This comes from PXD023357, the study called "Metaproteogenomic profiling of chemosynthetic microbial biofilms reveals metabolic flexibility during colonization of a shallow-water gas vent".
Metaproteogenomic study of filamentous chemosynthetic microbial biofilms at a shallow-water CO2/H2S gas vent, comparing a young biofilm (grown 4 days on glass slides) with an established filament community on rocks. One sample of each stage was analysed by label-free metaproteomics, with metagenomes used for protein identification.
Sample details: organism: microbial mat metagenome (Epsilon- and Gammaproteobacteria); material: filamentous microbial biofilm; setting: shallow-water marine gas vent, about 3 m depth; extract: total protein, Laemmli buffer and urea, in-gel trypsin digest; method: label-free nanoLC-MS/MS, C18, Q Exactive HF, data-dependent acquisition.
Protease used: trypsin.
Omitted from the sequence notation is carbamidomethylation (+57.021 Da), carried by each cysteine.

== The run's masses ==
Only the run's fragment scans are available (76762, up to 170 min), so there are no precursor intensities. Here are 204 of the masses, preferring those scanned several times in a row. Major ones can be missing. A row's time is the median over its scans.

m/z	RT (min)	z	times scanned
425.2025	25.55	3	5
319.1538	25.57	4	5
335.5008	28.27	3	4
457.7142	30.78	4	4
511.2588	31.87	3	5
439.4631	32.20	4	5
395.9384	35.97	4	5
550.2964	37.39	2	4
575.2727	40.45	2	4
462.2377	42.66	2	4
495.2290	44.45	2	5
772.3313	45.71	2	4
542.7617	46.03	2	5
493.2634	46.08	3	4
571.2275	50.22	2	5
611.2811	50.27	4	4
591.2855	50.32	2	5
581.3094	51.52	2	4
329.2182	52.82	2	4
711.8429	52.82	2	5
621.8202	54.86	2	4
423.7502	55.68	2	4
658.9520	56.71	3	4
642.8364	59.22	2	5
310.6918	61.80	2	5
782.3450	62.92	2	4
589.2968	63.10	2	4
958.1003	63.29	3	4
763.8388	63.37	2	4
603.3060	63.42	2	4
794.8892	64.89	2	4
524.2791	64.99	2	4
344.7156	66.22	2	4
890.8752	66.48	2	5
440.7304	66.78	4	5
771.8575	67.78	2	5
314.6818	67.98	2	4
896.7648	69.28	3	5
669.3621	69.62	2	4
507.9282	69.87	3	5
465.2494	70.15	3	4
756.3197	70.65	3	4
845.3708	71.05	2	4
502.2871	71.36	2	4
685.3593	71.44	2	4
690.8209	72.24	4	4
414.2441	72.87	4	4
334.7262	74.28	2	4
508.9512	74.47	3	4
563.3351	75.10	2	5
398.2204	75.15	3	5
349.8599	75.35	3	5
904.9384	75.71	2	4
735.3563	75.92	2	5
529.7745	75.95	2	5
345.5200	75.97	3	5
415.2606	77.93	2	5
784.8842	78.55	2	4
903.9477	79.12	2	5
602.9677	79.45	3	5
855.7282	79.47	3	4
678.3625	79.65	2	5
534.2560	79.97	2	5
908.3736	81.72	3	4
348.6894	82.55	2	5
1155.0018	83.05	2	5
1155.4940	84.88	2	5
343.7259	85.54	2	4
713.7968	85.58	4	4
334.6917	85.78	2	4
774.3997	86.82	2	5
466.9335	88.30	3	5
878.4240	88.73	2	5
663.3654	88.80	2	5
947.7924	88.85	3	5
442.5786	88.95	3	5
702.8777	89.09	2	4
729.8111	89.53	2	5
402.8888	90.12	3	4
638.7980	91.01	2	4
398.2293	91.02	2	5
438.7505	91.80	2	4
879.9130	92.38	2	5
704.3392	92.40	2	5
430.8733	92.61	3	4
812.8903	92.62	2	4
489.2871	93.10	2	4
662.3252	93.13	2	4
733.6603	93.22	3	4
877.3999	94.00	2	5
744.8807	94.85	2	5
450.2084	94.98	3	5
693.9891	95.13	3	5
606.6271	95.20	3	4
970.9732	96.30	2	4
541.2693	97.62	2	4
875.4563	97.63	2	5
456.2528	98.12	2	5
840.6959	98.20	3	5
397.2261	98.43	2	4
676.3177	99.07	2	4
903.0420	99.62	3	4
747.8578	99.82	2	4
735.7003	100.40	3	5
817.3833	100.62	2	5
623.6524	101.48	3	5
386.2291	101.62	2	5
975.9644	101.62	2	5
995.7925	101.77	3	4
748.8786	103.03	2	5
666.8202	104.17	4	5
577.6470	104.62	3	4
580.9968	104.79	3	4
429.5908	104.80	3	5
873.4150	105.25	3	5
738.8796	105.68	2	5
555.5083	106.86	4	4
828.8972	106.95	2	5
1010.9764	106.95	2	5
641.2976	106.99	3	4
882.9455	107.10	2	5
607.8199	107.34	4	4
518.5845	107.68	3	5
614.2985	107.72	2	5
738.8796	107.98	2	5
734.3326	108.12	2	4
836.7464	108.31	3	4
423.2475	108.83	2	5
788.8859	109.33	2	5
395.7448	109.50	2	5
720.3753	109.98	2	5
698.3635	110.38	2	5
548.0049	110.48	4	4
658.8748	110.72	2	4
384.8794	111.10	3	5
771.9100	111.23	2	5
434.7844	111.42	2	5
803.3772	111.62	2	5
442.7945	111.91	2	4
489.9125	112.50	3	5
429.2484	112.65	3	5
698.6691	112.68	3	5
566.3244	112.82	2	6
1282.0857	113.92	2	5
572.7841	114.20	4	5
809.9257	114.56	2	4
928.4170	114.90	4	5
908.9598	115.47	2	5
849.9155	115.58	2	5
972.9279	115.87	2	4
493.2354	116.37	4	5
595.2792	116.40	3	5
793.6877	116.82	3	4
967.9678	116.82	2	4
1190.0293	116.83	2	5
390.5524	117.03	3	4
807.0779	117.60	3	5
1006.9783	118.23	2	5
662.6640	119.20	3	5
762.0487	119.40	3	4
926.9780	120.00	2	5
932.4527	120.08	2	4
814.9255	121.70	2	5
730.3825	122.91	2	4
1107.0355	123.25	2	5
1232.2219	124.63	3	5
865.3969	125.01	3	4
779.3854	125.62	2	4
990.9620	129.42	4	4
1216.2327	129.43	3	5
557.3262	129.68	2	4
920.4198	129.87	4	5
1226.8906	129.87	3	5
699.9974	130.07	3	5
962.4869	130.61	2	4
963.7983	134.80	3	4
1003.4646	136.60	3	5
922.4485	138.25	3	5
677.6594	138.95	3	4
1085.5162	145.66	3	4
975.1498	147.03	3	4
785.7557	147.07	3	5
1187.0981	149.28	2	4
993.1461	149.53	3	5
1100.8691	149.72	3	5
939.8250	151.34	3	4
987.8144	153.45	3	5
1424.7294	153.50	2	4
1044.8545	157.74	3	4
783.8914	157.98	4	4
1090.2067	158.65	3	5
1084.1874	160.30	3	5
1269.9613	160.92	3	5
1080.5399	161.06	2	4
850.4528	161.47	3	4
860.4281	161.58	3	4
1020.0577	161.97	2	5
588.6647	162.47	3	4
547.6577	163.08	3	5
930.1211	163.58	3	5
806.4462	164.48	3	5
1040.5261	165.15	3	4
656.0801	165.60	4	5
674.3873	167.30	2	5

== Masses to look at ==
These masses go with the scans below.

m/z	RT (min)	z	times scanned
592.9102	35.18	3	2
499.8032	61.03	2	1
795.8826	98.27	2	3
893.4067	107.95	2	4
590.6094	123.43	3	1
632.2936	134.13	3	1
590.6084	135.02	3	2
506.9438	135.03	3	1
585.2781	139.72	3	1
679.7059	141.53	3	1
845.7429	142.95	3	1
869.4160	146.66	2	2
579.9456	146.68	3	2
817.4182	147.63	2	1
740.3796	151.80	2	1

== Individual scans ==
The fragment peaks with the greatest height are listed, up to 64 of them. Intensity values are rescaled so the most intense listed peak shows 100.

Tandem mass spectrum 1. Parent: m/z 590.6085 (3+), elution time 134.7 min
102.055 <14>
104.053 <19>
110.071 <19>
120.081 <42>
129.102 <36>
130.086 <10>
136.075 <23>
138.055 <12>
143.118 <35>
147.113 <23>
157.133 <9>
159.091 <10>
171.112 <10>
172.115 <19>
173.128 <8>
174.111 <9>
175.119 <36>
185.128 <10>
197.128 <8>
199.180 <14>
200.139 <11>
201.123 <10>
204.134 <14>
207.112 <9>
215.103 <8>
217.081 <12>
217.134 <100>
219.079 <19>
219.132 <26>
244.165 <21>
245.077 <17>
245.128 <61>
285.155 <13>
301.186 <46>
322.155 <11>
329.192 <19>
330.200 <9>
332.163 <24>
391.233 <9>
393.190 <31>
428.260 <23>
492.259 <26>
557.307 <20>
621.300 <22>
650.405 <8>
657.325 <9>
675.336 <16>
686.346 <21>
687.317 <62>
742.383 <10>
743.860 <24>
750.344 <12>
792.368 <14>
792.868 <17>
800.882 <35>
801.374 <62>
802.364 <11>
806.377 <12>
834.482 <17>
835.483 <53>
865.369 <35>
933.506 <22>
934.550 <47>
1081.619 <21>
Possible peptides:
* AM[Oxidation]LLTEMVDEEVAM[Oxidation]R [very strong]
Fragment assignments:
102.055 <14> imm(E)
104.053 <19> imm(M)
110.071 <19> n/a
120.081 <42> n/a
129.102 <36> n/a
130.086 <10> n/a
136.075 <23> n/a
138.055 <12> n/a
143.118 <35> n/a
147.113 <23> n/a
157.133 <9> n/a
159.091 <10> n/a
171.112 <10> n/a
172.115 <19> n/a
173.128 <8> n/a
174.111 <9> n/a
175.119 <36> y1
185.128 <10> n/a
197.128 <8> n/a
199.180 <14> n/a
200.139 <11> n/a
201.123 <10> n/a
204.134 <14> n/a
207.112 <9> n/a
215.103 <8> n/a
217.081 <12> n/a
217.134 <100> n/a
219.079 <19> b2
219.132 <26> n/a
244.165 <21> n/a
245.077 <17> n/a
245.128 <61> n/a
285.155 <13> n/a
301.186 <46> n/a
322.155 <11> y2
329.192 <19> y3-CH4SO
330.200 <9> n/a
332.163 <24> b3
391.233 <9> n/a
393.190 <31> y3
428.260 <23> y4-CH4SO
492.259 <26> y4
557.307 <20> n/a
621.300 <22> y5
650.405 <8> n/a
657.325 <9> b6-H2O
675.336 <16> b6
686.346 <21> y6-CH4SO
687.317 <62> n/a
742.383 <10> b7-CH4SO
743.860 <24> n/a
750.344 <12> y6
792.368 <14> n/a
792.868 <17> n/a
800.882 <35> n/a
801.374 <62> y7-CH4SO
802.364 <11> n/a
806.377 <12> b7
834.482 <17> n/a
835.483 <53> n/a
865.369 <35> y7
933.506 <22> n/a
934.550 <47> n/a
1081.619 <21> n/a

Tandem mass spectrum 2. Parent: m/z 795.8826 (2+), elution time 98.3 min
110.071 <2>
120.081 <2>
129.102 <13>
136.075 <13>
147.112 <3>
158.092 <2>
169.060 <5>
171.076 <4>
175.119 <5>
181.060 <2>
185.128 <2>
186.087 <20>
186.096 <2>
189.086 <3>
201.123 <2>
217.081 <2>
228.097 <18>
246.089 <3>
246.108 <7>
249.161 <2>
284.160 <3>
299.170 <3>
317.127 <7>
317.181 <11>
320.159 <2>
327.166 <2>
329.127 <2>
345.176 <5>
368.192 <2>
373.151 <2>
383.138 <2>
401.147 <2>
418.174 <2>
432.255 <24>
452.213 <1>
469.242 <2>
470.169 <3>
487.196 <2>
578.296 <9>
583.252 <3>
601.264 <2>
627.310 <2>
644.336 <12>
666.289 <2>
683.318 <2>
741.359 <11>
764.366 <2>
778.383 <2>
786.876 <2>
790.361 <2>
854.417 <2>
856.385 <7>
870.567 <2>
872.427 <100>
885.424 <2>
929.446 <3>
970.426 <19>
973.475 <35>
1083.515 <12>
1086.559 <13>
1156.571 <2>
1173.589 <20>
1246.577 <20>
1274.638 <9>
Possible peptides: unassigned

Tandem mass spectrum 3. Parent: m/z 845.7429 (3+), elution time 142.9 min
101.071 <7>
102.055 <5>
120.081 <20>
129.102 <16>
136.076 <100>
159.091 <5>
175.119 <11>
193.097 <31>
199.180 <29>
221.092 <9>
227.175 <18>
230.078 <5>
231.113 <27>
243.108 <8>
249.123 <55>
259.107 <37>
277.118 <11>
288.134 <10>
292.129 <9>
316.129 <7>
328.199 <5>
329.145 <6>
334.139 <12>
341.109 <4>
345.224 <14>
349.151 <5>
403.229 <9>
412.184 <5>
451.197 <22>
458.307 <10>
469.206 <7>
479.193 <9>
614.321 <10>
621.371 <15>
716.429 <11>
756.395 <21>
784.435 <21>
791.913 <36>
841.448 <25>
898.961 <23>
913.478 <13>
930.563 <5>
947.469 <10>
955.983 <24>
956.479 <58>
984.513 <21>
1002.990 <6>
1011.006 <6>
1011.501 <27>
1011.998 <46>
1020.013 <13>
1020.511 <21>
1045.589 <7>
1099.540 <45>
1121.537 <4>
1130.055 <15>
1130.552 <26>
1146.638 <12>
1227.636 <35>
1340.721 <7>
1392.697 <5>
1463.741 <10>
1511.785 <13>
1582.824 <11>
Possible peptides:
* EFGYQNDVAGNIKDGE[Methyl]YYLGIR [weak]
* EFGYQNDVAGNIKD[Methyl]GEYYLGIR [very weak]
The site of the modification is ambiguous.
Fragment assignments, assuming the first:
101.071 <7> imm(Q)
102.055 <5> a1
120.081 <20> imm(F)
129.102 <16> n/a
136.076 <100> imm(Y)
159.091 <5> n/a
175.119 <11> y1
193.097 <31> internal GY-CO
199.180 <29> n/a
221.092 <9> internal GY
227.175 <18> n/a
230.078 <5> internal ND
231.113 <27> n/a
243.108 <8> internal QN
249.123 <55> a2
259.107 <37> b2-H2O
277.118 <11> b2
288.134 <10> n/a
292.129 <9> internal YQ
316.129 <7> b3-H2O
328.199 <5> y3-NH3
329.145 <6> internal NDV
334.139 <12> b3
341.109 <4> n/a
345.224 <14> y3
349.151 <5> internal GYQ
403.229 <9> n/a
412.184 <5> n/a
451.197 <22> n/a
458.307 <10> y4
469.206 <7> n/a
479.193 <9> b4-H2O
614.321 <10> y10^2
621.371 <15> y5
716.429 <11> n/a
756.395 <21> y13^2
784.435 <21> y6
791.913 <36> y14^2
841.448 <25> y15^2
898.961 <23> y16^2
913.478 <13> n/a
930.563 <5> n/a
947.469 <10> y17-NH3^2
955.983 <24> y17^2
956.479 <58> n/a
984.513 <21> y8
1002.990 <6> n/a
1011.006 <6> y18-H2O^2
1011.501 <27> y18-NH3^2
1011.998 <46> y18-NH3^2 13C
1020.013 <13> y18^2
1020.511 <21> y18^2 13C
1045.589 <7> n/a
1099.540 <45> y9
1121.537 <4> y20-NH3^2
1130.055 <15> y20^2
1130.552 <26> y20^2 13C
1146.638 <12> n/a
1227.636 <35> y10
1340.721 <7> y11
1392.697 <5> n/a
1463.741 <10> n/a
1511.785 <13> y13
1582.824 <11> y14

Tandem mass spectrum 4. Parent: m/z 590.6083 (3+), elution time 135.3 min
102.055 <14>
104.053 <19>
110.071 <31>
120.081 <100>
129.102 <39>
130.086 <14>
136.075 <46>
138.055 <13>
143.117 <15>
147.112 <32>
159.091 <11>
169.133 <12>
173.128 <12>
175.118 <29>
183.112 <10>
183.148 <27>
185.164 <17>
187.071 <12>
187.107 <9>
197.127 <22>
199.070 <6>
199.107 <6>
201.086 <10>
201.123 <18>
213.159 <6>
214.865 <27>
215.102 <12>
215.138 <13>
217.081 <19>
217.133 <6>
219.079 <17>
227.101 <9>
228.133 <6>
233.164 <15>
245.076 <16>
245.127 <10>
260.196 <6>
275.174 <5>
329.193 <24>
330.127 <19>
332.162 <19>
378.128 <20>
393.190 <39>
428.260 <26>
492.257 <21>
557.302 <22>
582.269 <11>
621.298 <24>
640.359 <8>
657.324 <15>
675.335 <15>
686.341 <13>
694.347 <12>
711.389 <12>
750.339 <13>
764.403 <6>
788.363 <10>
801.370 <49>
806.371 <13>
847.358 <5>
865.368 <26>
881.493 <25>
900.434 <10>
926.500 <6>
Same precursor as scan 1. Shared peaks include that scan's b6, b7, y1, y3, y4, y5, y6 and y7.
Possible peptides:
* AM[Oxidation]LLTEMVDEEVAM[Oxidation]R [very strong]
Fragment assignments:
102.055 <14> imm(E)
104.053 <19> imm(M)
110.071 <31> n/a
120.081 <100> n/a
129.102 <39> n/a
130.086 <14> n/a
136.075 <46> n/a
138.055 <13> n/a
143.117 <15> n/a
147.112 <32> n/a
159.091 <11> n/a
169.133 <12> n/a
173.128 <12> n/a
175.118 <29> y1
183.112 <10> n/a
183.148 <27> n/a
185.164 <17> n/a
187.071 <12> n/a
187.107 <9> n/a
197.127 <22> n/a
199.070 <6> n/a
199.107 <6> n/a
201.086 <10> n/a
201.123 <18> n/a
213.159 <6> n/a
214.865 <27> n/a
215.102 <12> n/a
215.138 <13> n/a
217.081 <19> n/a
217.133 <6> n/a
219.079 <17> b2
227.101 <9> n/a
228.133 <6> n/a
233.164 <15> n/a
245.076 <16> n/a
245.127 <10> n/a
260.196 <6> n/a
275.174 <5> n/a
329.193 <24> y3-CH4SO
330.127 <19> n/a
332.162 <19> b3
378.128 <20> n/a
393.190 <39> y3
428.260 <26> y4-CH4SO
492.257 <21> y4
557.302 <22> y5-CH4SO
582.269 <11> n/a
621.298 <24> y5
640.359 <8> n/a
657.324 <15> b6-H2O
675.335 <15> b6
686.341 <13> y6-CH4SO
694.347 <12> n/a
711.389 <12> n/a
750.339 <13> y6
764.403 <6> n/a
788.363 <10> b7-H2O
801.370 <49> y7-CH4SO
806.371 <13> b7
847.358 <5> y7-H2O
865.368 <26> y7
881.493 <25> n/a
900.434 <10> y8-CH4SO
926.500 <6> n/a

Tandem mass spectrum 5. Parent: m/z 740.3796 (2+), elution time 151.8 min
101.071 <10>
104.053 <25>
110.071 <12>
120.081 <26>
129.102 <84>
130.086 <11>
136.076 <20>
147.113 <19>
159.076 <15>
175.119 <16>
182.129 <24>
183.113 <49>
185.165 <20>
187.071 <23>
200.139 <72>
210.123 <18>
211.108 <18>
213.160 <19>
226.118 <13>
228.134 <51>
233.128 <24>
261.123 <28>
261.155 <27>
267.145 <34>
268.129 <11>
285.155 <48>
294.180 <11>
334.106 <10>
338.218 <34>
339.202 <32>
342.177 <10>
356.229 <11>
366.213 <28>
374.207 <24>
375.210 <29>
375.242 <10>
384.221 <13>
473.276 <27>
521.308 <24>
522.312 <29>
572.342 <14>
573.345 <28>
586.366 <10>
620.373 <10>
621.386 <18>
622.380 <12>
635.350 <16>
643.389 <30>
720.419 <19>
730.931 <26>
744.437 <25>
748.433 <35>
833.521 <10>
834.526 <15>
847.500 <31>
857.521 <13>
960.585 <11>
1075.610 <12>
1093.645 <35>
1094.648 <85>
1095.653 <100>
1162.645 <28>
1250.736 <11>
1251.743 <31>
Possible peptides:
* DAMSDIVLNNLFK [very strong]
Fragment assignments:
101.071 <10> n/a
104.053 <25> imm(M)
110.071 <12> n/a
120.081 <26> imm(F)
129.102 <84> y1-H2O
130.086 <11> y1-NH3
136.076 <20> n/a
147.113 <19> y1
159.076 <15> a2
175.119 <16> n/a
182.129 <24> n/a
183.113 <49> n/a
185.165 <20> n/a
187.071 <23> b2
200.139 <72> n/a
210.123 <18> n/a
211.108 <18> n/a
213.160 <19> n/a
226.118 <13> n/a
228.134 <51> n/a
233.128 <24> n/a
261.123 <28> n/a
261.155 <27> n/a
267.145 <34> n/a
268.129 <11> n/a
285.155 <48> n/a
294.180 <11> y2
334.106 <10> n/a
338.218 <34> n/a
339.202 <32> n/a
342.177 <10> n/a
356.229 <11> n/a
366.213 <28> n/a
374.207 <24> n/a
375.210 <29> n/a
375.242 <10> n/a
384.221 <13> n/a
473.276 <27> n/a
521.308 <24> y4
522.312 <29> n/a
572.342 <14> n/a
573.345 <28> n/a
586.366 <10> n/a
620.373 <10> n/a
621.386 <18> n/a
622.380 <12> n/a
635.350 <16> y5
643.389 <30> n/a
720.419 <19> n/a
730.931 <26> n/a
744.437 <25> n/a
748.433 <35> y6
833.521 <10> n/a
834.526 <15> n/a
847.500 <31> y7
857.521 <13> n/a
960.585 <11> y8
1075.610 <12> y9
1093.645 <35> n/a
1094.648 <85> n/a
1095.653 <100> n/a
1162.645 <28> y10
1250.736 <11> n/a
1251.743 <31> n/a

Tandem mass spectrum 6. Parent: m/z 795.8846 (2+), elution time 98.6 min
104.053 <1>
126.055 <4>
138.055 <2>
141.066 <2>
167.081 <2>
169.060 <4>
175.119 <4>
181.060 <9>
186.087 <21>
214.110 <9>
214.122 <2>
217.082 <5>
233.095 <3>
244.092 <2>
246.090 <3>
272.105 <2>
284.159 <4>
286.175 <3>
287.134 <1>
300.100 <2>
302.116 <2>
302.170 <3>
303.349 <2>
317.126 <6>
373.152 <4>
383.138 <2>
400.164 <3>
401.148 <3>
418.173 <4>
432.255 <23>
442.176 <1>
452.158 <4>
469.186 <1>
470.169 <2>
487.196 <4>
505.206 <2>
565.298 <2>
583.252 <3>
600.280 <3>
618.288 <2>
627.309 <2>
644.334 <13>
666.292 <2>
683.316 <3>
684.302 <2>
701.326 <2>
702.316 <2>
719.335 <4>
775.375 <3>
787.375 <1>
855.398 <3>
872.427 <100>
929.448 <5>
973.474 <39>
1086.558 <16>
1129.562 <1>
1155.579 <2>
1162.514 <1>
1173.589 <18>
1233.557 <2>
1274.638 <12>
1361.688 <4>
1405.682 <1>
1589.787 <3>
Possible peptides: unassigned

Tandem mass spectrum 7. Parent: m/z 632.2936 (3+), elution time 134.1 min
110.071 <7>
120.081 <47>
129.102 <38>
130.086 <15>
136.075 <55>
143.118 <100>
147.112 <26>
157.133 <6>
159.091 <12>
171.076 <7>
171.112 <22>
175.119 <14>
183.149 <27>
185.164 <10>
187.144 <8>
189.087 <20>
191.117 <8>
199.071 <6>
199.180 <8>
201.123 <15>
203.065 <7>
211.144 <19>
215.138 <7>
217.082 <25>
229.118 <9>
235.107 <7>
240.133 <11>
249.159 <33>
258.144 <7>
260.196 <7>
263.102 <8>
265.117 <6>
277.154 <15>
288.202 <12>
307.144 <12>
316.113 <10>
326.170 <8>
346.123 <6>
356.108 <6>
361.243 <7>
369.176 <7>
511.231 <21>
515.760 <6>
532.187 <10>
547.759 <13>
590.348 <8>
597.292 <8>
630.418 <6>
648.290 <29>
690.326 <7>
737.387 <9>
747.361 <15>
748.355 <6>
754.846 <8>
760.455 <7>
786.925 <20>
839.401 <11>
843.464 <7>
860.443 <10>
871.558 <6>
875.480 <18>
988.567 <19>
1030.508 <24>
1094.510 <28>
Possible peptides:
* GISEEDAVSM[Oxidation]IVHGFCK [very strong]
Fragment assignments:
110.071 <7> imm(H)
120.081 <47> imm(F)
129.102 <38> y1-H2O
130.086 <15> y1-NH3
136.075 <55> n/a
143.118 <100> a2
147.112 <26> y1
157.133 <6> n/a
159.091 <12> n/a
171.076 <7> n/a
171.112 <22> b2
175.119 <14> n/a
183.149 <27> n/a
185.164 <10> n/a
187.144 <8> n/a
189.087 <20> internal SE-CO
191.117 <8> n/a
199.071 <6> internal SE-H2O
199.180 <8> n/a
201.123 <15> internal IS
203.065 <7> n/a
211.144 <19> n/a
215.138 <7> n/a
217.082 <25> internal SE
229.118 <9> n/a
235.107 <7> n/a
240.133 <11> b3-H2O
249.159 <33> n/a
258.144 <7> b3
260.196 <7> n/a
263.102 <8> n/a
265.117 <6> n/a
277.154 <15> n/a
288.202 <12> n/a
307.144 <12> y2
316.113 <10> internal EDA
326.170 <8> n/a
346.123 <6> internal SEE
356.108 <6> n/a
361.243 <7> n/a
369.176 <7> b4-H2O
511.231 <21> y4
515.760 <6> y9-CH4SO^2
532.187 <10> n/a
547.759 <13> y9^2
590.348 <8> n/a
597.292 <8> y10^2
630.418 <6> n/a
648.290 <29> y5
690.326 <7> y12^2
737.387 <9> n/a
747.361 <15> y6
748.355 <6> n/a
754.846 <8> y13^2
760.455 <7> n/a
786.925 <20> n/a
839.401 <11> n/a
843.464 <7> n/a
860.443 <10> y7
871.558 <6> n/a
875.480 <18> n/a
988.567 <19> n/a
1030.508 <24> y9-CH4SO
1094.510 <28> y9

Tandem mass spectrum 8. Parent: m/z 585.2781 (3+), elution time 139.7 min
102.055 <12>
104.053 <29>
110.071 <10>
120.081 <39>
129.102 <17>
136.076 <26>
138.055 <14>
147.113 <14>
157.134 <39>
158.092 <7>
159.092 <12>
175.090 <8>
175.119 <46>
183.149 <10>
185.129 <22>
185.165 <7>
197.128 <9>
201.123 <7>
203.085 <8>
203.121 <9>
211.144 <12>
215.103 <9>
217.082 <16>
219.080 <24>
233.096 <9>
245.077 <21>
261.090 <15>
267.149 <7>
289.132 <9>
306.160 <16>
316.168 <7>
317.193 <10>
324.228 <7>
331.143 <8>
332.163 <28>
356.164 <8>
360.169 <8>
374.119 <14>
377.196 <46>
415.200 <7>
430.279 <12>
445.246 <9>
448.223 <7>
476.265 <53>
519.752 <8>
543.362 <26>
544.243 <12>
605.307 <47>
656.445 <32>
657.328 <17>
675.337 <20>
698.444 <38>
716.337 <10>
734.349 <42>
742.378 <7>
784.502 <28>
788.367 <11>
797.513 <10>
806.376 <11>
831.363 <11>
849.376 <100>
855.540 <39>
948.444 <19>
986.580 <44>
Against scan 4, this peptide measures about 15.99 Da lighter. The peaks in common include scan 4's b2, b3, b6, b7 and y1. Shifted by that mass: scan 4's y3 to 377.196, y4 to 476.265, y5 to 605.307, y6 to 734.349, y7 to 849.376.
Possible peptides:
* AM[Oxidation]LLTEMVDEEVAMR [very strong]
Fragment assignments:
102.055 <12> imm(E)
104.053 <29> imm(M)
110.071 <10> n/a
120.081 <39> n/a
129.102 <17> n/a
136.076 <26> n/a
138.055 <14> n/a
147.113 <14> n/a
157.134 <39> n/a
158.092 <7> y1-NH3
159.092 <12> n/a
175.090 <8> internal AM-CO
175.119 <46> y1
183.149 <10> n/a
185.129 <22> n/a
185.165 <7> n/a
197.128 <9> n/a
201.123 <7> n/a
203.085 <8> internal AM
203.121 <9> n/a
211.144 <12> n/a
215.103 <9> internal VD
217.082 <16> internal DE-CO
219.080 <24> b2
233.096 <9> internal EM-CO
245.077 <21> internal DE
261.090 <15> internal EM
267.149 <7> n/a
289.132 <9> y2-NH3
306.160 <16> y2
316.168 <7> n/a
317.193 <10> n/a
324.228 <7> n/a
331.143 <8> n/a
332.163 <28> b3
356.164 <8> n/a
360.169 <8> y3-NH3
374.119 <14> internal DEE
377.196 <46> y3
415.200 <7> n/a
430.279 <12> n/a
445.246 <9> b4
448.223 <7> n/a
476.265 <53> y4
519.752 <8> n/a
543.362 <26> n/a
544.243 <12> n/a
605.307 <47> y5
656.445 <32> n/a
657.328 <17> b6-H2O
675.337 <20> b6
698.444 <38> n/a
716.337 <10> y6-H2O
734.349 <42> y6
742.378 <7> b7-CH4SO
784.502 <28> n/a
788.367 <11> b7-H2O
797.513 <10> n/a
806.376 <11> b7
831.363 <11> y7-H2O
849.376 <100> y7
855.540 <39> n/a
948.444 <19> y8
986.580 <44> n/a
Another precursor seems to contribute: AIMAQILLAAR, charge 2, m/z 585.86; its peaks: 185.129 [b2]; 316.168 [b3]; 317.193 [y3]; 430.279 [y4]; 543.362 [y5]; 656.445 [y6]; 784.502 [y7]; 855.540 [y8]; 986.580 [y9]

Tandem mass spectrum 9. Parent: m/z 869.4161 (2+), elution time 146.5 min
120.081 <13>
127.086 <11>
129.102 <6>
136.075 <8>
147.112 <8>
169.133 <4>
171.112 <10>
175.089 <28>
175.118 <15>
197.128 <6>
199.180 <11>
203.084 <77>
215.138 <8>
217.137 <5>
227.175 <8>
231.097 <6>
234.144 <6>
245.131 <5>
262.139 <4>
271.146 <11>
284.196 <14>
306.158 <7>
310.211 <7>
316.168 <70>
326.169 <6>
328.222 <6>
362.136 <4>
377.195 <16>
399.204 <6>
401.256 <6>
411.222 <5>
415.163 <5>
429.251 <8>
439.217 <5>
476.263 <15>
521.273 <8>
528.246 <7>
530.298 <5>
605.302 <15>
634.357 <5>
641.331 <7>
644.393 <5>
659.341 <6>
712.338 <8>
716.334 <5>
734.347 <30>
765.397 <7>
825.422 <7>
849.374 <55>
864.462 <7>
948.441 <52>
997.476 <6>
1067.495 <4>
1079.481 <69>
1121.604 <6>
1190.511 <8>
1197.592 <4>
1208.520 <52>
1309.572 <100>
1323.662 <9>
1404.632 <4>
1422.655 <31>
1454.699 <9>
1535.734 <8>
Compared with scan 8, this peptide measures about 15.99 Da lighter. Recurring here: that scan's y1, y2, y3, y4, y5, y6, y7 and y8. Shifted by that mass: that scan's b2 to 203.084, b3 to 316.168, b4 to 429.251, b6 to 659.341.
Possible peptides:
* AMLLTEMVDEEVAMR [very strong]
Fragment assignments:
120.081 <13> n/a
127.086 <11> n/a
129.102 <6> n/a
136.075 <8> n/a
147.112 <8> n/a
169.133 <4> n/a
171.112 <10> internal VA
175.089 <28> a2
175.118 <15> y1
197.128 <6> internal LT-H2O
199.180 <11> internal LL-CO
203.084 <77> b2
215.138 <8> internal LT
217.137 <5> internal ML-CO
227.175 <8> internal LL
231.097 <6> internal TE
234.144 <6> n/a
245.131 <5> internal ML
262.139 <4> n/a
271.146 <11> n/a
284.196 <14> n/a
306.158 <7> y2
310.211 <7> internal LLT-H2O
316.168 <70> b3
326.169 <6> n/a
328.222 <6> internal LLT
362.136 <4> internal TEM
377.195 <16> y3
399.204 <6> n/a
401.256 <6> a4
411.222 <5> n/a
415.163 <5> n/a
429.251 <8> b4
439.217 <5> n/a
476.263 <15> y4
521.273 <8> n/a
528.246 <7> n/a
530.298 <5> b5
605.302 <15> y5
634.357 <5> n/a
641.331 <7> b6-H2O
644.393 <5> n/a
659.341 <6> b6
712.338 <8> n/a
716.334 <5> y6-H2O
734.347 <30> y6
765.397 <7> n/a
825.422 <7> n/a
849.374 <55> y7
864.462 <7> n/a
948.441 <52> y8
997.476 <6> n/a
1067.495 <4> n/a
1079.481 <69> y9
1121.604 <6> n/a
1190.511 <8> y10-H2O
1197.592 <4> n/a
1208.520 <52> y10
1309.572 <100> y11
1323.662 <9> n/a
1404.632 <4> y12-H2O
1422.655 <31> y12
1454.699 <9> n/a
1535.734 <8> y13

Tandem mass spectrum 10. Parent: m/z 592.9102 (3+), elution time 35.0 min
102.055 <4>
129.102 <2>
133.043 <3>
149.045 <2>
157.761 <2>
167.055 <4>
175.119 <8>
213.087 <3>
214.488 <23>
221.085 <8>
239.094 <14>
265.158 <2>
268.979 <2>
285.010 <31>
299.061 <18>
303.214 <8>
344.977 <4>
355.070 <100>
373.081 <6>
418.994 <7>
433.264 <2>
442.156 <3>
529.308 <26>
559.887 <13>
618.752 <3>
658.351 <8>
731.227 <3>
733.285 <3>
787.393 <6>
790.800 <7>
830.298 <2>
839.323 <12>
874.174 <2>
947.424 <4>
Possible peptides: unassigned

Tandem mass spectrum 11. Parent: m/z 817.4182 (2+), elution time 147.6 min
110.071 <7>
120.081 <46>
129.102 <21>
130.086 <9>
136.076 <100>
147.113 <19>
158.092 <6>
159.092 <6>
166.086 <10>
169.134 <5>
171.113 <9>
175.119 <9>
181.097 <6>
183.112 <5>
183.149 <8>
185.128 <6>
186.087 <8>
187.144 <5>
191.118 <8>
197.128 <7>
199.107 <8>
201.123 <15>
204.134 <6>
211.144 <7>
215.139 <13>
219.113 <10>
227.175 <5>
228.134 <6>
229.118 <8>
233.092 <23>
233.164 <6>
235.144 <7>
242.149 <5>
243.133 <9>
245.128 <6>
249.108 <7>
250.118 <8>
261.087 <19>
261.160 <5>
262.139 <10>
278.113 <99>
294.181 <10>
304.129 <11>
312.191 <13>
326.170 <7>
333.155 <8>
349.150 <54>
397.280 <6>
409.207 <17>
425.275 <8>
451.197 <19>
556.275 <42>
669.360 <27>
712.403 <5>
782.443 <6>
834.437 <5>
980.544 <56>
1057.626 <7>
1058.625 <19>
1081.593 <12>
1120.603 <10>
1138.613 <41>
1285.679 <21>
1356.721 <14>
Possible peptides: none found

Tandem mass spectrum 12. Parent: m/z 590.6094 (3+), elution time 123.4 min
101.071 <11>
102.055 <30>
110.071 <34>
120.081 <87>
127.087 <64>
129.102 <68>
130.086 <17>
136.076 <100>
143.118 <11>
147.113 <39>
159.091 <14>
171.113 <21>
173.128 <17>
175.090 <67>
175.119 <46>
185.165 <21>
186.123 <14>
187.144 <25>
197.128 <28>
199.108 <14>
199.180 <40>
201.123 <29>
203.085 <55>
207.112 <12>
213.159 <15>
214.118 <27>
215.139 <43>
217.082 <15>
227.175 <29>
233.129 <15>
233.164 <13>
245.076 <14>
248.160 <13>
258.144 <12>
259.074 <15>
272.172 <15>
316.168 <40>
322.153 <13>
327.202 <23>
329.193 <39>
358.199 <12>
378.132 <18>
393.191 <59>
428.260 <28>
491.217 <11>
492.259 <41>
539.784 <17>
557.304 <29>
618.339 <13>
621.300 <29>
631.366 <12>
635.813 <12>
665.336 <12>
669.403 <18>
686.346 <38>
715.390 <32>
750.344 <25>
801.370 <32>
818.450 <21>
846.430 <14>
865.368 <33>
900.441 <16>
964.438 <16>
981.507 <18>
Same precursor as scan 1, but 11 min earlier. A modification may sit on another residue here, which would move the fragments between the two sites. Recurring here: that scan's y1, y2, y3, y4, y5, y6 and y7.
Possible peptides:
* AMLLTEM[Oxidation]VDEEVAM[Oxidation]R [very strong]
Fragment assignments:
101.071 <11> n/a
102.055 <30> imm(E)
110.071 <34> n/a
120.081 <87> n/a
127.087 <64> n/a
129.102 <68> n/a
130.086 <17> n/a
136.076 <100> n/a
143.118 <11> n/a
147.113 <39> n/a
159.091 <14> n/a
171.113 <21> n/a
173.128 <17> n/a
175.090 <67> a2
175.119 <46> y1
185.165 <21> n/a
186.123 <14> n/a
187.144 <25> n/a
197.128 <28> n/a
199.108 <14> n/a
199.180 <40> n/a
201.123 <29> n/a
203.085 <55> b2
207.112 <12> n/a
213.159 <15> n/a
214.118 <27> n/a
215.139 <43> n/a
217.082 <15> n/a
227.175 <29> n/a
233.129 <15> n/a
233.164 <13> n/a
245.076 <14> n/a
248.160 <13> n/a
258.144 <12> n/a
259.074 <15> n/a
272.172 <15> n/a
316.168 <40> b3
322.153 <13> y2
327.202 <23> n/a
329.193 <39> y3-CH4SO
358.199 <12> n/a
378.132 <18> internal TEM[Oxidation]
393.191 <59> y3
428.260 <28> y4-CH4SO
491.217 <11> internal LTEM[Oxidation]
492.259 <41> y4
539.784 <17> n/a
557.304 <29> y5-CH4SO
618.339 <13> n/a
621.300 <29> y5
631.366 <12> n/a
635.813 <12> n/a
665.336 <12> n/a
669.403 <18> n/a
686.346 <38> y6-CH4SO
715.390 <32> n/a
750.344 <25> y6
801.370 <32> y7-CH4SO
818.450 <21> n/a
846.430 <14> n/a
865.368 <33> y7
900.441 <16> y8-CH4SO
964.438 <16> y8
981.507 <18> n/a

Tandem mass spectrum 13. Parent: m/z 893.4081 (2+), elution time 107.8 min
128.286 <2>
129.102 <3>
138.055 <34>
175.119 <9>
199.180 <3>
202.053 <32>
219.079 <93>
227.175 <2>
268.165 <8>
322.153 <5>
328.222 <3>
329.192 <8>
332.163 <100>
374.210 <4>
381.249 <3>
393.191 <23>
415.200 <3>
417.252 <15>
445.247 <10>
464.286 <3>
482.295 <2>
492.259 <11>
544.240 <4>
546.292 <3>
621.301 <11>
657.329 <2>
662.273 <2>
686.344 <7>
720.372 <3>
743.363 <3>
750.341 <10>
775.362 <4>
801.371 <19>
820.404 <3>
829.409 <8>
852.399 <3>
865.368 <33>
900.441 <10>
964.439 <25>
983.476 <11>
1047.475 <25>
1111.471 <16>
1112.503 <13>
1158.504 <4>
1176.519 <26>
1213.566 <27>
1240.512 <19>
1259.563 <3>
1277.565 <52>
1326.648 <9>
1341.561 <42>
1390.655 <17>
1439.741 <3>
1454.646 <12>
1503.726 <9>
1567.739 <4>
Possible peptides:
* AM[Oxidation]LLTEM[Dioxidation]VDEEVAMR [very weak]
* AM[Oxidation]LLTEMVDEEVAM[Dioxidation]R [very weak]
The site of the modification is ambiguous.
Fragment assignments, assuming the first:
128.286 <2> n/a
129.102 <3> n/a
138.055 <34> n/a
175.119 <9> y1
199.180 <3> n/a
202.053 <32> n/a
219.079 <93> b2
227.175 <2> n/a
268.165 <8> b3-CH4SO
322.153 <5> n/a
328.222 <3> internal LLT
329.192 <8> n/a
332.163 <100> b3
374.210 <4> internal M[Oxidation]LL
381.249 <3> b4-CH4SO
393.191 <23> n/a
415.200 <3> n/a
417.252 <15> a4
445.247 <10> b4
464.286 <3> n/a
482.295 <2> b5-CH4SO
492.259 <11> n/a
544.240 <4> n/a
546.292 <3> b5
621.301 <11> n/a
657.329 <2> b6-H2O
662.273 <2> y11-H2O^2
686.344 <7> n/a
720.372 <3> n/a
743.363 <3> n/a
750.341 <10> n/a
775.362 <4> y13-H2O^2
801.371 <19> n/a
820.404 <3> n/a
829.409 <8> n/a
852.399 <3> n/a
865.368 <33> n/a
900.441 <10> n/a
964.439 <25> n/a
983.476 <11> n/a
1047.475 <25> n/a
1111.471 <16> y9
1112.503 <13> n/a
1158.504 <4> n/a
1176.519 <26> n/a
1213.566 <27> n/a
1240.512 <19> y10
1259.563 <3> n/a
1277.565 <52> n/a
1326.648 <9> n/a
1341.561 <42> y11
1390.655 <17> n/a
1439.741 <3> n/a
1454.646 <12> y12
1503.726 <9> n/a
1567.739 <4> y13

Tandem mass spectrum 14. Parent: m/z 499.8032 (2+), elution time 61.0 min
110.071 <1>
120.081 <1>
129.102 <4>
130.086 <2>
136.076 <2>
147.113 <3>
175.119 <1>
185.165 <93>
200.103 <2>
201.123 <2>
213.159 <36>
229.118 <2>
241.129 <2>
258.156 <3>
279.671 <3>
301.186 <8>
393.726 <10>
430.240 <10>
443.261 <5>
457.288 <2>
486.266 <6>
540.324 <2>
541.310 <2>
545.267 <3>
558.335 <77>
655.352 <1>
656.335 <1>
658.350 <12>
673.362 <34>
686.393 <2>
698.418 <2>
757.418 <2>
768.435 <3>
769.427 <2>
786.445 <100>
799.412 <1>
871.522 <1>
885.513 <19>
Possible peptides:
* IVLDTRPGK [very strong]
Fragment assignments:
110.071 <1> n/a
120.081 <1> n/a
129.102 <4> y1-H2O
130.086 <2> y1-NH3
136.076 <2> n/a
147.113 <3> y1
175.119 <1> n/a
185.165 <93> a2
200.103 <2> n/a
201.123 <2> internal LD-CO
213.159 <36> b2
229.118 <2> internal LD
241.129 <2> n/a
258.156 <3> internal TR
279.671 <3> y5^2
301.186 <8> y3
393.726 <10> y7^2
430.240 <10> n/a
443.261 <5> y8^2
457.288 <2> y4
486.266 <6> internal LDTR
540.324 <2> y5-H2O
541.310 <2> y5-NH3
545.267 <3> n/a
558.335 <77> y5
655.352 <1> y6-H2O
656.335 <1> y6-NH3
658.350 <12> n/a
673.362 <34> y6
686.393 <2> n/a
698.418 <2> b6
757.418 <2> n/a
768.435 <3> y7-H2O
769.427 <2> n/a
786.445 <100> y7
799.412 <1> n/a
871.522 <1> n/a
885.513 <19> y8

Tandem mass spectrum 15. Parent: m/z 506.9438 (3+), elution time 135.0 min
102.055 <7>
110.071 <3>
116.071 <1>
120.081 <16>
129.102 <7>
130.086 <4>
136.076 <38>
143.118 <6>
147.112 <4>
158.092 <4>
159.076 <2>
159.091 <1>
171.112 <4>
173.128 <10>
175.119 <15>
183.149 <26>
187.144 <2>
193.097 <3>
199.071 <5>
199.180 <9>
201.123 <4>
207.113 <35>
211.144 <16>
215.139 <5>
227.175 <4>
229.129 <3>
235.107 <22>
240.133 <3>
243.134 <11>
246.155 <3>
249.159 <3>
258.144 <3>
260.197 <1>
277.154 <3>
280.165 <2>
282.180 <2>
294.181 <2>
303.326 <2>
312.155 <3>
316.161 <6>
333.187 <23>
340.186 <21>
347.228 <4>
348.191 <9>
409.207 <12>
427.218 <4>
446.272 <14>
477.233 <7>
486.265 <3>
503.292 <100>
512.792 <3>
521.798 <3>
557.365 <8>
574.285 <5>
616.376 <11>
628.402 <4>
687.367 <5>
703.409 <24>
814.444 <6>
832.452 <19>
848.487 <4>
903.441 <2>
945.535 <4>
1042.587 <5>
Possible peptides:
* AYLEPIESLGLSAR [very strong]
Fragment assignments:
102.055 <7> imm(E)
110.071 <3> n/a
116.071 <1> n/a
120.081 <16> n/a
129.102 <7> n/a
130.086 <4> n/a
136.076 <38> imm(Y)
143.118 <6> internal LG-CO
147.112 <4> n/a
158.092 <4> y1-NH3
159.076 <2> internal SA
159.091 <1> n/a
171.112 <4> internal LG
173.128 <10> internal SL-CO
175.119 <15> y1
183.149 <26> internal PI-CO
187.144 <2> n/a
193.097 <3> n/a
199.071 <5> n/a
199.180 <9> n/a
201.123 <4> internal SL
207.113 <35> a2
211.144 <16> internal PI
215.139 <5> internal LE-CO
227.175 <4> n/a
229.129 <3> y2-NH3
235.107 <22> b2
240.133 <3> internal SLG-H2O
243.134 <11> internal LE
246.155 <3> y2
249.159 <3> internal YL-CO
258.144 <3> internal SLG
260.197 <1> n/a
277.154 <3> internal YL
280.165 <2> n/a
282.180 <2> n/a
294.181 <2> n/a
303.326 <2> n/a
312.155 <3> n/a
316.161 <6> y3-NH3
333.187 <23> y3
340.186 <21> internal LEP
347.228 <4> n/a
348.191 <9> b3
409.207 <12> n/a
427.218 <4> internal PIES
446.272 <14> y4
477.233 <7> b4
486.265 <3> y5-NH3
503.292 <100> y5
512.792 <3> y10-H2O^2
521.798 <3> y10^2
557.365 <8> n/a
574.285 <5> b5
616.376 <11> y6
628.402 <4> n/a
687.367 <5> b6
703.409 <24> y7
814.444 <6> y8-H2O
832.452 <19> y8
848.487 <4> n/a
903.441 <2> b8
945.535 <4> y9
1042.587 <5> y10
Another precursor seems to contribute: LILGSSVGYAPISIK, charge 3, m/z 506.64; its peaks: 147.112 [y1]; 227.175 [b2]; 260.197 [y2]; 347.228 [y3]; 557.365 [y5]; 628.402 [y6]; 848.487 [y8]

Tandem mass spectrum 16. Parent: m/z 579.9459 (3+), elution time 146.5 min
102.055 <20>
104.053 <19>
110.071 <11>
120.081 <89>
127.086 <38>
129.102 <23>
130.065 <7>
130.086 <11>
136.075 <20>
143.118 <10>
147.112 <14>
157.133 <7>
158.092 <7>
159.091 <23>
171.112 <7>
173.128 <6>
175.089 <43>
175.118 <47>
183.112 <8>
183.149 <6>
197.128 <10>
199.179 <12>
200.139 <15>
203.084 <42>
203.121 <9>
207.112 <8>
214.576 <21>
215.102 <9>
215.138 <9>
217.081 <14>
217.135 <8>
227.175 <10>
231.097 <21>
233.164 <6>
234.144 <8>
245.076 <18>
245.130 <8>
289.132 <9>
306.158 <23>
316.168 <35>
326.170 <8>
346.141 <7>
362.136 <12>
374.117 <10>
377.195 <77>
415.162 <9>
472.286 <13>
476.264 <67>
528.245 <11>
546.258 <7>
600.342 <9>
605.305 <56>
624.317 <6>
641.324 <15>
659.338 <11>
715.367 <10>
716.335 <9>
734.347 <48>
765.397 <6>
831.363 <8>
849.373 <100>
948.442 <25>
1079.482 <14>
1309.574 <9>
The same neutral mass as scan 9, in a different charge state and at about the same time. Recurring here: scan 9's y3, y4, y5, y6, y7, y8, y9 and y11.
Possible peptides:
* AMLLTEMVDEEVAMR [very strong]
Fragment assignments:
102.055 <20> imm(E)
104.053 <19> imm(M)
110.071 <11> n/a
120.081 <89> n/a
127.086 <38> n/a
129.102 <23> n/a
130.065 <7> n/a
130.086 <11> n/a
136.075 <20> n/a
143.118 <10> internal VA-CO
147.112 <14> n/a
157.133 <7> n/a
158.092 <7> y1-NH3
159.091 <23> n/a
171.112 <7> internal VA
173.128 <6> n/a
175.089 <43> a2
175.118 <47> y1
183.112 <8> n/a
183.149 <6> n/a
197.128 <10> internal LT-H2O
199.179 <12> internal LL-CO
200.139 <15> n/a
203.084 <42> b2
203.121 <9> n/a
207.112 <8> n/a
214.576 <21> n/a
215.102 <9> internal VD
215.138 <9> internal LT
217.081 <14> internal DE-CO
217.135 <8> internal ML-CO
227.175 <10> internal LL
231.097 <21> internal TE
233.164 <6> n/a
234.144 <8> n/a
245.076 <18> internal DE
245.130 <8> internal ML
289.132 <9> y2-NH3
306.158 <23> y2
316.168 <35> b3
326.170 <8> n/a
346.141 <7> internal MVD
362.136 <12> internal TEM
374.117 <10> internal DEE
377.195 <77> y3
415.162 <9> n/a
472.286 <13> n/a
476.264 <67> y4
528.245 <11> n/a
546.258 <7> n/a
600.342 <9> n/a
605.305 <56> y5
624.317 <6> n/a
641.324 <15> b6-H2O
659.338 <11> b6
715.367 <10> n/a
716.335 <9> y6-H2O
734.347 <48> y6
765.397 <6> n/a
831.363 <8> y7-H2O
849.373 <100> y7
948.442 <25> y8
1079.482 <14> y9
1309.574 <9> y11

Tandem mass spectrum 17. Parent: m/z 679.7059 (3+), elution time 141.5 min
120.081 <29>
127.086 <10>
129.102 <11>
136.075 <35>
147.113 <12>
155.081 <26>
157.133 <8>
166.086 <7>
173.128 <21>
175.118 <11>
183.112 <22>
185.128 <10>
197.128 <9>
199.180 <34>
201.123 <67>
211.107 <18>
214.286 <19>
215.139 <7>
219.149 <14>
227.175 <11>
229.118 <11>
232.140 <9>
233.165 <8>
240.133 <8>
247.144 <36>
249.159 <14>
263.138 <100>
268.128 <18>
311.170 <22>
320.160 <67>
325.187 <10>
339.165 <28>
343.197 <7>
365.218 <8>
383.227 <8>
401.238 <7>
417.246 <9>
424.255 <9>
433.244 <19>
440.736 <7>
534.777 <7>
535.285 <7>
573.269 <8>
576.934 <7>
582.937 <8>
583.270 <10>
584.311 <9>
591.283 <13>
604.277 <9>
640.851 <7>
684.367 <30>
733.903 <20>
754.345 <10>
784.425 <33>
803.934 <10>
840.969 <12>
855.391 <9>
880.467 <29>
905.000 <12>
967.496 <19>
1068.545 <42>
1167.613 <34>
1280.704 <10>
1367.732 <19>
Possible peptides:
* EVGALTVSIVTSPFKFEGR [very strong]
Fragment assignments:
120.081 <29> imm(F)
127.086 <10> n/a
129.102 <11> n/a
136.075 <35> n/a
147.113 <12> n/a
155.081 <26> n/a
157.133 <8> internal AL-CO
166.086 <7> n/a
173.128 <21> n/a
175.118 <11> y1
183.112 <22> n/a
185.128 <10> internal AL
197.128 <9> internal LT-H2O
199.180 <34> n/a
201.123 <67> a2
211.107 <18> b2-H2O
214.286 <19> n/a
215.139 <7> internal LT
219.149 <14> n/a
227.175 <11> n/a
229.118 <11> b2
232.140 <9> y2
233.165 <8> n/a
240.133 <8> n/a
247.144 <36> n/a
249.159 <14> n/a
263.138 <100> n/a
268.128 <18> b3-H2O
311.170 <22> n/a
320.160 <67> n/a
325.187 <10> n/a
339.165 <28> b4-H2O
343.197 <7> internal GALT
365.218 <8> n/a
383.227 <8> n/a
401.238 <7> internal LTVS
417.246 <9> n/a
424.255 <9> n/a
433.244 <19> n/a
440.736 <7> y7^2
534.777 <7> y9^2
535.285 <7> n/a
573.269 <8> n/a
576.934 <7> n/a
582.937 <8> n/a
583.270 <10> n/a
584.311 <9> y10^2
591.283 <13> n/a
604.277 <9> n/a
640.851 <7> y11^2
684.367 <30> y12^2
733.903 <20> y13^2
754.345 <10> n/a
784.425 <33> y14^2
803.934 <10> n/a
840.969 <12> y15^2
855.391 <9> n/a
880.467 <29> y7
905.000 <12> y17^2
967.496 <19> y8
1068.545 <42> y9
1167.613 <34> y10
1280.704 <10> y11
1367.732 <19> y12

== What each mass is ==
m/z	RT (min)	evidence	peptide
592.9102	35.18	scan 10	unlabelled
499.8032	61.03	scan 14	IVLDTRPGK
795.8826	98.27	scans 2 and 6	unlabelled
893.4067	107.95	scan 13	AM[Oxidation]LLTEM[Dioxidation]VDEEVAMR (only a guess)
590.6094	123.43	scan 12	AMLLTEM[Oxidation]VDEEVAM[Oxidation]R
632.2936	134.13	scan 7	GISEEDAVSM[Oxidation]IVHGFCK
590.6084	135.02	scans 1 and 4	AM[Oxidation]LLTEMVDEEVAM[Oxidation]R
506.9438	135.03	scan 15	AYLEPIESLGLSAR
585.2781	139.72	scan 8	AM[Oxidation]LLTEMVDEEVAMR
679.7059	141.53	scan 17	EVGALTVSIVTSPFKFEGR
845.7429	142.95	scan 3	EFGYQNDVAGNIKDGE[Methyl]YYLGIR (uncertain)
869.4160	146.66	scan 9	AMLLTEMVDEEVAMR
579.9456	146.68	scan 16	AMLLTEMVDEEVAMR
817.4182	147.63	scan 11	unlabelled
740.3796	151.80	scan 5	DAMSDIVLNNLFK